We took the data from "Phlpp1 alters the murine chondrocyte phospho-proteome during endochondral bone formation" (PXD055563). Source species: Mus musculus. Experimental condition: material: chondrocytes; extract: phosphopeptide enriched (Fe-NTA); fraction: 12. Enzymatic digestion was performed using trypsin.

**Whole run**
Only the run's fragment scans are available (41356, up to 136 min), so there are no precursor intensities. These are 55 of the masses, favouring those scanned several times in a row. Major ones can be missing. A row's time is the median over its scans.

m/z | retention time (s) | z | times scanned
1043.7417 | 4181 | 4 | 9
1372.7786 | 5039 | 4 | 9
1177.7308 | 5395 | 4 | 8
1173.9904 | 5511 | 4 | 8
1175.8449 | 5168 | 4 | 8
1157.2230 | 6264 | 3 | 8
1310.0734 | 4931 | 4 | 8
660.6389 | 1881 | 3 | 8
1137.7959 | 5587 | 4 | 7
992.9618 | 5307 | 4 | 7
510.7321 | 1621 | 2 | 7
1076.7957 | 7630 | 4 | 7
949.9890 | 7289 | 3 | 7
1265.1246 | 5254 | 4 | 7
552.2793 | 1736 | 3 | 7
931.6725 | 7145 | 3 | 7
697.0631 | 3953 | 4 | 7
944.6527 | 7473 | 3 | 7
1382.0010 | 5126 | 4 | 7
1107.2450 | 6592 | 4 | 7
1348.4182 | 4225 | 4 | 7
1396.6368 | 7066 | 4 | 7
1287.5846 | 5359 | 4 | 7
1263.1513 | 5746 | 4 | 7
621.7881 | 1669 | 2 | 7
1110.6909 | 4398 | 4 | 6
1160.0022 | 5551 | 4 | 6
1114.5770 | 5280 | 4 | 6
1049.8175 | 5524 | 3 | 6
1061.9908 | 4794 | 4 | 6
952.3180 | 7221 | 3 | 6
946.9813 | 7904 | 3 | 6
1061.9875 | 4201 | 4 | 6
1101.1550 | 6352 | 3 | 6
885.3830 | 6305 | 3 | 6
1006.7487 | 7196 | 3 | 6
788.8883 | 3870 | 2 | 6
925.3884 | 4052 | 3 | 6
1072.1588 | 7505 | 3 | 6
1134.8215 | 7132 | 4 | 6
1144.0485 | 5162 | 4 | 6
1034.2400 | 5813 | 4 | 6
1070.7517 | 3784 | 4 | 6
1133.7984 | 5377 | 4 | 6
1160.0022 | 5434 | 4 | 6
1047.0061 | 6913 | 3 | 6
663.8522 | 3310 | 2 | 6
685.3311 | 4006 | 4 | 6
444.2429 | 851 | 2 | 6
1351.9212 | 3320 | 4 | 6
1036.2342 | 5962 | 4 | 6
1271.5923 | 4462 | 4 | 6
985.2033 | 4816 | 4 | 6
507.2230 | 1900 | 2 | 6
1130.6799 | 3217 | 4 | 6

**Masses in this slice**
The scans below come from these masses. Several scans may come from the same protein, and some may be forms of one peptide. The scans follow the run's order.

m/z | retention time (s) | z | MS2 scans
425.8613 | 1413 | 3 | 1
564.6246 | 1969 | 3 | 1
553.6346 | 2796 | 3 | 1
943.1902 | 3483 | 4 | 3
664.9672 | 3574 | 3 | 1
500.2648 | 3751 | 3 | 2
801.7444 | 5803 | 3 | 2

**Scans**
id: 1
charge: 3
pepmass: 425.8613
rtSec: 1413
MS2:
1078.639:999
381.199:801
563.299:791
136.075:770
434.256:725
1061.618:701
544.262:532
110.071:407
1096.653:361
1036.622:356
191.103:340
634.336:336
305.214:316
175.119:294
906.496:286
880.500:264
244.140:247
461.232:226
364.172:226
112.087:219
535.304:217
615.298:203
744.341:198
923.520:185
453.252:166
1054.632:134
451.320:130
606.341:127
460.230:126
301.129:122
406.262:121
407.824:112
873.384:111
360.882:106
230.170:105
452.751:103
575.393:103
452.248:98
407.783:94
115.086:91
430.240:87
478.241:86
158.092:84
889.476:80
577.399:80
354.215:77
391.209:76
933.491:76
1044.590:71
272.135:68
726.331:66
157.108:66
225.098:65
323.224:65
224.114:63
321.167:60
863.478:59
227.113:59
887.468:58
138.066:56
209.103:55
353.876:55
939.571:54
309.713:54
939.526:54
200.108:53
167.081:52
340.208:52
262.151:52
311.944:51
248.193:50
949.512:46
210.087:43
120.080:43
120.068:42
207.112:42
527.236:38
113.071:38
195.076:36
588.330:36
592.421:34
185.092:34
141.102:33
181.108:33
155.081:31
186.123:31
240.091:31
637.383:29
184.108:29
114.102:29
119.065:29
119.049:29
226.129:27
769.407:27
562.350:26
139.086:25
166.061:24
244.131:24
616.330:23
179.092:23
Potential peptides:
1. [TMTpro]-EEAYHS[Phospho]R [0.99]
Matched peaks: 110.071 Imm-H; 112.087 Imm-R-NH3; 136.075 Imm-Y; 157.108 y1-H2O; 158.092 y1-NH3; 175.119 y1; 191.103 y3-H3PO4++; 240.091 y3++; 244.140 y2-H3PO4; 301.129 internal YH; 305.214 whole tag; 381.199 y3-H3PO4; 406.262 a1; 434.256 b1; 535.304 a2; 544.262 y4-H3PO4; 563.299 b2; 606.341 a3; 615.298 y5-H3PO4; 616.330 b3-H2O; 634.336 b3; 744.341 y6-H3PO4

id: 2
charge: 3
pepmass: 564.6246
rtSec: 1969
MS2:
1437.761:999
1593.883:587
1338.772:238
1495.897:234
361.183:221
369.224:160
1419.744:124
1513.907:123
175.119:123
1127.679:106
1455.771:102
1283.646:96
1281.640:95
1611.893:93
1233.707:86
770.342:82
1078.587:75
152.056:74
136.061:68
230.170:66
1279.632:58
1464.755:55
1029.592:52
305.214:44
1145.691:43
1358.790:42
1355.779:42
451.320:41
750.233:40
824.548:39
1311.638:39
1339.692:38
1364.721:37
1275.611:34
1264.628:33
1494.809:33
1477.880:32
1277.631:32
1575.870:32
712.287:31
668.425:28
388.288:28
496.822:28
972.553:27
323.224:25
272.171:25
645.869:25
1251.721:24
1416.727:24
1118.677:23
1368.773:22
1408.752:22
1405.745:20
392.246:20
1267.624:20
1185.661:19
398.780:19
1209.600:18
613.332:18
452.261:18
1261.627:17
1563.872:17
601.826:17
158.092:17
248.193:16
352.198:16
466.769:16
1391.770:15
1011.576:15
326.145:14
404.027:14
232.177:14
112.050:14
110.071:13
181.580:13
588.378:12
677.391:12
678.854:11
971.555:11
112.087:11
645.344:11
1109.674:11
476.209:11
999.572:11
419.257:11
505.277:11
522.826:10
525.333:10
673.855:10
Potential peptides:
1. [TMTpro]-SK[TMTpro]PAGS[Phospho]DGER [0.90]
Matched peaks: 112.087 Imm-R-NH3; 158.092 y1-NH3; 175.119 y1; 305.214 whole tag; 361.183 y3; 392.246 b1; 476.209 y4; 496.822 b4++; 525.333 b5++; 601.826 y9-H3PO4++; 645.869 b8-H3PO4++; 770.342 y8-H3PO4; 824.548 b2; 1118.677 b6-H3PO4; 1233.707 b7-H3PO4

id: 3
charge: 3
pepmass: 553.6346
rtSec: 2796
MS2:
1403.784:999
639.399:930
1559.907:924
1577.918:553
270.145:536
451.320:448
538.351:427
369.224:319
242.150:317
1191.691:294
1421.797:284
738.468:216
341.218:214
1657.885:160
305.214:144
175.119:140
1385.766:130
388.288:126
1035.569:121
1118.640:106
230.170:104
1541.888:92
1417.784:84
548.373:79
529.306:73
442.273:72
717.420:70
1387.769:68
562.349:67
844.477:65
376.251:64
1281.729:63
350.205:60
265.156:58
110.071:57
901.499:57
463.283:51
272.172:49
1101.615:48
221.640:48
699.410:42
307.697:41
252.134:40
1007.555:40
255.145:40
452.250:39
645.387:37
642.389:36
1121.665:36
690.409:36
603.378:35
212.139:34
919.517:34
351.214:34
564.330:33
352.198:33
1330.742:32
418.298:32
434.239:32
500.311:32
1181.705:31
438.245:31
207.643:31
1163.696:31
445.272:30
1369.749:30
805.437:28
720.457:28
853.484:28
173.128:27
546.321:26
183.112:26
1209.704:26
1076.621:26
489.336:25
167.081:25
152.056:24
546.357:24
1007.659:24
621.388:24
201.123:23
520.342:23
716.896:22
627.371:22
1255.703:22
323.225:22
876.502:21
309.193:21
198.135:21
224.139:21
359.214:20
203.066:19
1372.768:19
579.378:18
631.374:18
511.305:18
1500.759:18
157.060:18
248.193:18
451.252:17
Potential peptides:
1. [TMTpro]-HSLGPGLRS[Phospho]PPR via the M+1 peak [0.90]
Matched peaks: 110.071 Imm-H; 175.119 y1; 221.640 b1++; 255.145 y2-NH3; 265.156 b2++; 272.172 y2; 305.214 whole tag; 350.205 b4++; 351.214 y3-H2O; 352.198 y3-NH3; 369.224 y3; 438.245 y4-H3PO4; 442.273 b1; 529.306 b2; 642.389 b3; 699.410 b4; 853.484 b6; 1118.640 y11-H3PO4; 1191.691 b9-H3PO4; 1657.885 parent

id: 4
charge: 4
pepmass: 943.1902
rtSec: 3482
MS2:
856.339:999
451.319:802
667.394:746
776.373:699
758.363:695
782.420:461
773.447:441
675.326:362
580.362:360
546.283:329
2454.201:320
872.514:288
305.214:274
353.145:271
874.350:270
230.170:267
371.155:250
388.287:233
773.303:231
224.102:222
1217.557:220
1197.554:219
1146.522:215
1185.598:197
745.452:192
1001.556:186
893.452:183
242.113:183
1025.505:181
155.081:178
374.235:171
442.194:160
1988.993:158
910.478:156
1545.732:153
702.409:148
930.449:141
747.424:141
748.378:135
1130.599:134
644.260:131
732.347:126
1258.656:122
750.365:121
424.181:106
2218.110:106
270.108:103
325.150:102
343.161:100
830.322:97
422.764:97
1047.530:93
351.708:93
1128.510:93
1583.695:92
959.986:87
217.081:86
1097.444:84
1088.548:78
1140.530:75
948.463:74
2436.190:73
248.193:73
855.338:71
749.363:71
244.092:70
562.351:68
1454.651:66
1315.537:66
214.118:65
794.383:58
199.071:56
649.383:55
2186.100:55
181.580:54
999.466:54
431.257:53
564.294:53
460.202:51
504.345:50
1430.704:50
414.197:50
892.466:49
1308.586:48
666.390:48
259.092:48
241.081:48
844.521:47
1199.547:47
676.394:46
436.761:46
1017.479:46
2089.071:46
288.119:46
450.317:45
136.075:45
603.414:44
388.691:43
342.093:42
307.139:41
Potential peptides:
1. [TMTpro]-S[Phospho]GDETPGSEAPGDK[TMTpro]AVEEQGDDQDSEK[TMTpro] [0.99]
Matched peaks: 155.081 internal PG; 199.071 internal SE-H2O; 217.081 internal SE; 224.102 internal PGS-H2O; 241.081 internal EE-H2O; 242.113 internal PGS; 244.092 internal DQ; 259.092 internal EE; 270.108 internal PGD; 288.119 internal SEA; 305.214 whole tag; 343.161 internal TPGS; 371.155 internal PGSE; 431.257 b2-H3PO4; 442.194 internal PGSEA; 451.319 y1; 504.345 internal K[TMTpro]A; 546.283 b3-H3PO4; 562.351 y2-H2O; 580.362 y2; 603.414 internal K[TMTpro]AV; 644.260 b3; 649.383 y3-H2O; 667.394 y3; 675.326 b4-H3PO4; 676.394 internal GDK[TMTpro]A; 702.409 internal PGDK[TMTpro]; 773.303 b4; 773.447 internal PGDK[TMTpro]A; 776.373 b5-H3PO4; 782.420 y4; 856.339 b5-H2O; 872.514 internal PGDK[TMTpro]AV; 874.350 b5; 892.466 y5-H2O; 893.452 y5-NH3; 910.478 y5; 930.449 b7-H3PO4; 959.986 b14-H3PO4++; 1017.479 b8-H3PO4; 1025.505 y6; 1097.444 b8-H2O; 1140.530 y7; 1146.522 b9-H3PO4; 1197.554 y8; 1217.557 b10-H3PO4; 1308.586 y9-NH3; 1315.537 b10; 1454.651 y10; 1583.695 y11; 2089.071 b16-H3PO4; 2186.100 y14; 2218.110 b17-H3PO4

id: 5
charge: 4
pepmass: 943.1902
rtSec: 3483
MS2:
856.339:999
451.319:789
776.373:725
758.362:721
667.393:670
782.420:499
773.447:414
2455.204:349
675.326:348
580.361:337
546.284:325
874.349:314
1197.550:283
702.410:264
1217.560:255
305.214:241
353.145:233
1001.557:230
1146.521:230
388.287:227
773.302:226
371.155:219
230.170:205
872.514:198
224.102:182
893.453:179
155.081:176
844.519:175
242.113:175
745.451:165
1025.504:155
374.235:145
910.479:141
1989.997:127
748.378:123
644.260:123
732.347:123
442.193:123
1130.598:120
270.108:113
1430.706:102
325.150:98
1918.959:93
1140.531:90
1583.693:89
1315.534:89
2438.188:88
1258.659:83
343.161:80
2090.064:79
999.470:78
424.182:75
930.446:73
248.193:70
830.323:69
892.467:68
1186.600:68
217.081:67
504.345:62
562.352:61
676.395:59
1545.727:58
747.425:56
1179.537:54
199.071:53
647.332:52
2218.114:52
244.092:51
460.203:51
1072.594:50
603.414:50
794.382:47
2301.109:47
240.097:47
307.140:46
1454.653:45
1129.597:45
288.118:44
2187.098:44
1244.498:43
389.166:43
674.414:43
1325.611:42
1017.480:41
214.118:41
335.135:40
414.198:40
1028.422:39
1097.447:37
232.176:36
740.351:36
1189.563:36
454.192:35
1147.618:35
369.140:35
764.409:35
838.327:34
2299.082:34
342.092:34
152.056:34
The same precursor as scan 4 and at about the same time. Recurring here: that scan's y3, y4, y5, y6, y7, y8, y10 and y11.
Potential peptides:
1. [TMTpro]-S[Phospho]GDETPGSEAPGDK[TMTpro]AVEEQGDDQDSEK[TMTpro] [0.99]
Matched peaks: 155.081 internal PG; 199.071 internal SE-H2O; 217.081 internal SE; 224.102 internal PGS-H2O; 242.113 internal PGS; 244.092 internal DQ; 270.108 internal PGD; 288.118 internal SEA; 305.214 whole tag; 343.161 internal TPGS; 371.155 internal PGSE; 442.193 internal PGSEA; 451.319 y1; 504.345 internal K[TMTpro]A; 546.284 b3-H3PO4; 562.352 y2-H2O; 580.361 y2; 603.414 internal K[TMTpro]AV; 644.260 b3; 667.393 y3; 675.326 b4-H3PO4; 676.395 internal GDK[TMTpro]A; 702.410 internal PGDK[TMTpro]; 764.409 y4-H2O; 773.302 b4; 773.447 internal PGDK[TMTpro]A; 776.373 b5-H3PO4; 782.420 y4; 856.339 b5-H2O; 872.514 internal PGDK[TMTpro]AV; 874.349 b5; 892.467 y5-H2O; 893.453 y5-NH3; 910.479 y5; 930.446 b7-H3PO4; 1017.480 b8-H3PO4; 1025.504 y6; 1028.422 b7; 1097.447 b8-H2O; 1140.531 y7; 1146.521 b9-H3PO4; 1179.537 y8-H2O; 1197.550 y8; 1217.560 b10-H3PO4; 1244.498 b9; 1315.534 b10; 1325.611 y9; 1454.653 y10; 1583.693 y11; 1918.959 b14-H3PO4; 1989.997 b15-H3PO4; 2218.114 b17-H3PO4; 2301.109 y15; 2438.188 y17-NH3; 2455.204 y17

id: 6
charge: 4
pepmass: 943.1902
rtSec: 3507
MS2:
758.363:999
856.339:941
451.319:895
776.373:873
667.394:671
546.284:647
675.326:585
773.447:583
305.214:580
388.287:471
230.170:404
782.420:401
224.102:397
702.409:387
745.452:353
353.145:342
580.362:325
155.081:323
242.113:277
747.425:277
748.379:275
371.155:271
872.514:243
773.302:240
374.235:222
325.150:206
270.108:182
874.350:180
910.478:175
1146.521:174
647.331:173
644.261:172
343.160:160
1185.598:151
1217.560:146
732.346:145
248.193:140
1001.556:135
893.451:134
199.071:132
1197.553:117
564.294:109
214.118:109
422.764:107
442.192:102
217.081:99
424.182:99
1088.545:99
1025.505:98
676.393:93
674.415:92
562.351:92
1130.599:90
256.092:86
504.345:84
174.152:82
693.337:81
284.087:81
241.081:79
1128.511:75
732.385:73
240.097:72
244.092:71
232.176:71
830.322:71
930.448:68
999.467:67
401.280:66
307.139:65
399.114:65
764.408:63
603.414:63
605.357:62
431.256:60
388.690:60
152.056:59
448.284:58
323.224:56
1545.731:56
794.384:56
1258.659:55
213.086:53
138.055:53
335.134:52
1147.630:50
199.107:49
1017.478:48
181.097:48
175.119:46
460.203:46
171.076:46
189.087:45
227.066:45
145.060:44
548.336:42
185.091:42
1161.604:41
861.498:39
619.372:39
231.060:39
Same precursor as scan 4 and at about the same time. Shared peaks include scan 4's b5, y1, y2, y3, y4, y5, y6 and y8.
Potential peptides:
1. [TMTpro]-S[Phospho]GDETPGSEAPGDK[TMTpro]AVEEQGDDQDSEK[TMTpro] [0.99]
Matched peaks: 224.102 internal PGS-H2O; 242.113 internal PGS; 270.108 internal PGD; 305.214 whole tag; 343.160 internal TPGS; 371.155 internal PGSE; 431.256 b2-H3PO4; 442.192 internal PGSEA; 451.319 y1; 546.284 b3-H3PO4; 562.351 y2-H2O; 580.362 y2; 603.414 internal K[TMTpro]AV; 605.357 internal GDK[TMTpro]; 619.372 internal DK[TMTpro]A; 644.261 b3; 667.394 y3; 675.326 b4-H3PO4; 676.393 internal GDK[TMTpro]A; 702.409 internal PGDK[TMTpro]; 764.408 y4-H2O; 773.302 b4; 773.447 internal PGDK[TMTpro]A; 776.373 b5-H3PO4; 782.420 y4; 856.339 b5-H2O; 872.514 internal PGDK[TMTpro]AV; 874.350 b5; 893.451 y5-NH3; 910.478 y5; 930.448 b7-H3PO4; 1017.478 b8-H3PO4; 1025.505 y6; 1146.521 b9-H3PO4; 1197.553 y8; 1217.560 b10-H3PO4

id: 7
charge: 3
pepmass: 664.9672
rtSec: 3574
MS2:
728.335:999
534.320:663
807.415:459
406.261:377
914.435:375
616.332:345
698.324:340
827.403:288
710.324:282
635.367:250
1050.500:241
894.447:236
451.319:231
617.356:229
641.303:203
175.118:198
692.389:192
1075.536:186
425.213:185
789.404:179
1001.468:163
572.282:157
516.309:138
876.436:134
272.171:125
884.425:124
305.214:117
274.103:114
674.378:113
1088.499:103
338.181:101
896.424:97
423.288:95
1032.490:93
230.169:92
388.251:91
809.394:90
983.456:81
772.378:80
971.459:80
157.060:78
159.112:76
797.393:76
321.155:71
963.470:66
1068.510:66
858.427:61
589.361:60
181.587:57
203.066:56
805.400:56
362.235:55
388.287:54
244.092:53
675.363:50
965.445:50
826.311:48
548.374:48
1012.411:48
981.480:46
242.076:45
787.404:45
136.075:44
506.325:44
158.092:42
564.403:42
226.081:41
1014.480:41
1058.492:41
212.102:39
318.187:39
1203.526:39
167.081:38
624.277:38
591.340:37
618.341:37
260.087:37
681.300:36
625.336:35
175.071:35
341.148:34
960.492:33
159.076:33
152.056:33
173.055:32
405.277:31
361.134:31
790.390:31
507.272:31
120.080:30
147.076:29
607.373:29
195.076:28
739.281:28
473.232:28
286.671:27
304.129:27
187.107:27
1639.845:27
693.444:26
Potential peptides:
1. [TMTpro]-TQTGDSSSVSS[Phospho]FSYR [0.95]
Matched peaks: 120.080 Imm-F; 136.075 Imm-Y; 147.076 internal SS-CO; 157.060 internal SS-H2O; 158.092 y1-NH3; 159.076 internal TG; 159.112 internal SV-CO; 173.055 internal GD; 175.071 internal SS; 175.118 y1; 187.107 internal SV; 203.066 internal DS; 242.076 internal GDS-H2O; 260.087 internal GDS; 274.103 internal TGD; 305.214 whole tag; 321.155 y2-NH3; 338.181 y2; 361.134 y5-H2O++; 406.261 b1; 425.213 y3; 506.325 a2; 516.309 b2-H2O; 534.320 b2; 572.282 y4; 607.373 a3; 617.356 b3-H2O; 618.341 b3-NH3; 635.367 b3; 641.303 y5-H3PO4; 674.378 b4-H2O; 675.363 b4-NH3; 681.300 y13-H3PO4++; 692.389 b4; 728.335 y6-H3PO4; 739.281 y5; 789.404 b5-H2O; 790.390 b5-NH3; 807.415 b5; 826.311 y6; 827.403 y7-H3PO4; 876.436 b6-H2O; 894.447 b6; 914.435 y8-H3PO4; 963.470 b7-H2O; 981.480 b7; 1001.468 y9-H3PO4; 1012.411 y8; 1050.500 b8-H2O; 1068.510 b8; 1088.499 y10-H3PO4; 1203.526 y11-H3PO4

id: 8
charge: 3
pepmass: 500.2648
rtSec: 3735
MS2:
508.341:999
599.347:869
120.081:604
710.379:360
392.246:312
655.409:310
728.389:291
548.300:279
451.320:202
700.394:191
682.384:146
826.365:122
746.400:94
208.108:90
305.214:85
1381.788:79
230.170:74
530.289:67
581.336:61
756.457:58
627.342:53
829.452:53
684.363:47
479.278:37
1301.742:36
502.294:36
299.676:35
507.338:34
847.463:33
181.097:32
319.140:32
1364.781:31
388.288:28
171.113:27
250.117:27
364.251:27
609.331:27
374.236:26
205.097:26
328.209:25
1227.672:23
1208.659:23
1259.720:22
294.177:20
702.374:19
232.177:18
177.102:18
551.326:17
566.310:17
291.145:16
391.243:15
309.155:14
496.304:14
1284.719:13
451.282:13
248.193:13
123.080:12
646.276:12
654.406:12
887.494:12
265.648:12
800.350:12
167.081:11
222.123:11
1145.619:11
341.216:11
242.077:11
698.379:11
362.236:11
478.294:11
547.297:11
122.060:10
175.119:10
Potential peptides:
1. [TMTpro]-SSS[Phospho]PTFGK[TMTpro] [0.98]
Matched peaks: 120.081 Imm-F; 177.102 internal FG-CO; 205.097 internal FG; 305.214 whole tag; 328.209 y3++; 364.251 a1; 392.246 b1; 451.282 a2; 451.320 y1; 479.278 b2; 508.341 y2; 548.300 b3-H3PO4; 646.276 b3; 655.409 y3; 746.400 b5-H3PO4; 756.457 y4; 826.365 b5-H2O

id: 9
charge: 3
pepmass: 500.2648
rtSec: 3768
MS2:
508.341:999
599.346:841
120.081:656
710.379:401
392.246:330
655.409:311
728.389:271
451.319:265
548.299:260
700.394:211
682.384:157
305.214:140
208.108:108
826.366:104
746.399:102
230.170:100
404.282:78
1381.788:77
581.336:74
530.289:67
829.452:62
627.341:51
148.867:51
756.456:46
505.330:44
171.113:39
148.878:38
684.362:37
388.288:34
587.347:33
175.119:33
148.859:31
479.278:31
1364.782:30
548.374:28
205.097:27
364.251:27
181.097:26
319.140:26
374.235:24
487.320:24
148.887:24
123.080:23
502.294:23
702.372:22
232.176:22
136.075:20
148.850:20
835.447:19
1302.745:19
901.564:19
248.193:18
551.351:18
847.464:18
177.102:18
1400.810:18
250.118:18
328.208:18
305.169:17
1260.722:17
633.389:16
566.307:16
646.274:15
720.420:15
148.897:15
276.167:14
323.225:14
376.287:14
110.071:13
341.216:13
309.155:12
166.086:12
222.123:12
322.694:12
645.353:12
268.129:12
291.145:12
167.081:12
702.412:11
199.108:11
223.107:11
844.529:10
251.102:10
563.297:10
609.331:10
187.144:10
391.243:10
The same precursor as scan 8. Recurring here: that scan's b1, b2, b3, y1, y2, y3, y3++ and y4.
Potential peptides:
1. [TMTpro]-SSS[Phospho]PTFGK[TMTpro] [0.98]
Matched peaks: 120.081 Imm-F; 171.113 internal PT-CO; 177.102 internal FG-CO; 181.097 internal PT-H2O; 199.108 internal PT; 205.097 internal FG; 305.214 whole tag; 328.208 y3++; 364.251 a1; 392.246 b1; 451.319 y1; 479.278 b2; 508.341 y2; 548.299 b3-H3PO4; 645.353 b4-H3PO4; 646.274 b3; 655.409 y3; 746.399 b5-H3PO4; 756.456 y4; 826.366 b5-H2O

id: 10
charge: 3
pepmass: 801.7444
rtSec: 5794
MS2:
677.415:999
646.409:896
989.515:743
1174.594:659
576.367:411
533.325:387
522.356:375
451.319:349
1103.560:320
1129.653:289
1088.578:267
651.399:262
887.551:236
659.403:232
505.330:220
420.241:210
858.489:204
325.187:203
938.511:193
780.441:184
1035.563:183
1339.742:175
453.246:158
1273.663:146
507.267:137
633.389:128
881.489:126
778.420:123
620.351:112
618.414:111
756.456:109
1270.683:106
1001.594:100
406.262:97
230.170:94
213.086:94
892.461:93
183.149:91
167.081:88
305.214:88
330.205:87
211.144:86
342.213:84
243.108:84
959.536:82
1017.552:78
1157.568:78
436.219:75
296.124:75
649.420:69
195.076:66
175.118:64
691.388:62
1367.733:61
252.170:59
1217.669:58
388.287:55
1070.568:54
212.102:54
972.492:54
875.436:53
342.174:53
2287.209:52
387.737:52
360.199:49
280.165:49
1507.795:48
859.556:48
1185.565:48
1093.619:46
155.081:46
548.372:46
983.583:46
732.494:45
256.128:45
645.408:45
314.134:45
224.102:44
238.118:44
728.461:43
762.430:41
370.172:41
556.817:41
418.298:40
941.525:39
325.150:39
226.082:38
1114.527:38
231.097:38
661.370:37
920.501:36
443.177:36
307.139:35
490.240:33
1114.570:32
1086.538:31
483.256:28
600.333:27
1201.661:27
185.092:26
Potential peptides:
1. [TMTpro]-DLLPDTELS[Phospho]PGTEEAK[TMTpro] [0.99]
Matched peaks: 238.118 internal PGT-H2O; 256.128 internal PGT; 296.124 internal PDT-H2O; 305.214 whole tag; 314.134 internal PDT; 420.241 b1; 443.177 internal PDTE; 451.319 y1; 505.330 a2; 522.356 y2; 533.325 b2; 618.414 a3; 633.389 y3-H2O; 646.409 b3; 651.399 y3; 762.430 y4-H2O; 780.441 y4; 858.489 b5; 881.489 y5; 920.501 y6-H2O; 938.511 y6; 941.525 b6-H2O; 959.536 b6; 1017.552 y7-H2O; 1035.563 y7; 1070.568 b7-H2O; 1088.578 b7; 1201.661 b8; 1217.669 y9-H3PO4; 1270.683 b9-H3PO4; 1367.733 b10-H3PO4

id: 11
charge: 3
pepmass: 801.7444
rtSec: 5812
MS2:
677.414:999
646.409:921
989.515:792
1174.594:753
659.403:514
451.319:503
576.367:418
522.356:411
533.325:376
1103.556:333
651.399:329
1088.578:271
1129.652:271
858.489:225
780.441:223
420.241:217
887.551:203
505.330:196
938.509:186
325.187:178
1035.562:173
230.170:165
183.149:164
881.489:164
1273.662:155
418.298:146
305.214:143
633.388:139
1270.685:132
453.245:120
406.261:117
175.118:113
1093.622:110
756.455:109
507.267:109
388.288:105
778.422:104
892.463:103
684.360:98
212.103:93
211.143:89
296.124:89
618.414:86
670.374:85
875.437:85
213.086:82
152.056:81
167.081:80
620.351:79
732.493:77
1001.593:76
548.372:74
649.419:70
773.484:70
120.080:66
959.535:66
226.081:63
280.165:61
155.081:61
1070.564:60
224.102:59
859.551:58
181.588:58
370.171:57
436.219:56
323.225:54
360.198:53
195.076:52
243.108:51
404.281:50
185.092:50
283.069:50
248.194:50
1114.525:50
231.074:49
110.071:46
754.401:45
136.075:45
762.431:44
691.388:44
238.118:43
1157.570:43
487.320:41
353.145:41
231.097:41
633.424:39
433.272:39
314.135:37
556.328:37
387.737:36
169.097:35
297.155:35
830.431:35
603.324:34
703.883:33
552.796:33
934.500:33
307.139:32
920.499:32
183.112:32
Same precursor as scan 10 and at about the same time. The peaks in common include scan 10's b7, y1, y2, y3, y4, y5, y6 and y7.
Potential peptides:
1. [TMTpro]-DLLPDTELS[Phospho]PGTEEAK[TMTpro] [0.99]
Matched peaks: 296.124 internal PDT-H2O; 305.214 whole tag; 314.135 internal PDT; 420.241 b1; 451.319 y1; 505.330 a2; 522.356 y2; 533.325 b2; 552.796 y8-H3PO4++; 618.414 a3; 633.388 y3-H2O; 646.409 b3; 651.399 y3; 762.431 y4-H2O; 780.441 y4; 858.489 b5; 881.489 y5; 920.499 y6-H2O; 938.509 y6; 959.535 b6; 1035.562 y7; 1070.564 b7-H2O; 1088.578 b7; 1270.685 b9-H3PO4

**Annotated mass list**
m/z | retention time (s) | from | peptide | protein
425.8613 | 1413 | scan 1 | [TMTpro]-EEAYHS[Phospho]R | Hnrnpul2
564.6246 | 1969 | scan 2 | [TMTpro]-SK[TMTpro]PAGS[Phospho]DGER | Hnrnpul2
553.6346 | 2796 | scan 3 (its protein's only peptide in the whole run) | [TMTpro]-HSLGPGLRS[Phospho]PPR via the M+1 peak | Kdm2b (rests on one peptide)
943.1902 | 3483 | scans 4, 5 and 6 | [TMTpro]-S[Phospho]GDETPGSEAPGDK[TMTpro]AVEEQGDDQDSEK[TMTpro] | Hnrnpul2
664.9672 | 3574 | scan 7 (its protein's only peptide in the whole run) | [TMTpro]-TQTGDSSSVSS[Phospho]FSYR | Gripap1 (rests on one peptide)
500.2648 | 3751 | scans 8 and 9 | [TMTpro]-SSS[Phospho]PTFGK[TMTpro] | Brip1
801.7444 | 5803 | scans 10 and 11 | [TMTpro]-DLLPDTELS[Phospho]PGTEEAK[TMTpro] | Brip1

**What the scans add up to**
- Scans 1, 2, 4, 5 and 6: 3 peptides of Heterogeneous nuclear ribonucleoprotein U-like protein 2 (Hnrnpul2, Q00PI9). These scans cover residues 159-195 and 217-223 of its 745 residues.
- Scans 8, 9, 10 and 11: 2 peptides of Fanconi anemia group J protein homolog (Brip1, Q5SXJ3). These scans cover residues 992-999 and 1095-1110 of its 1174 residues.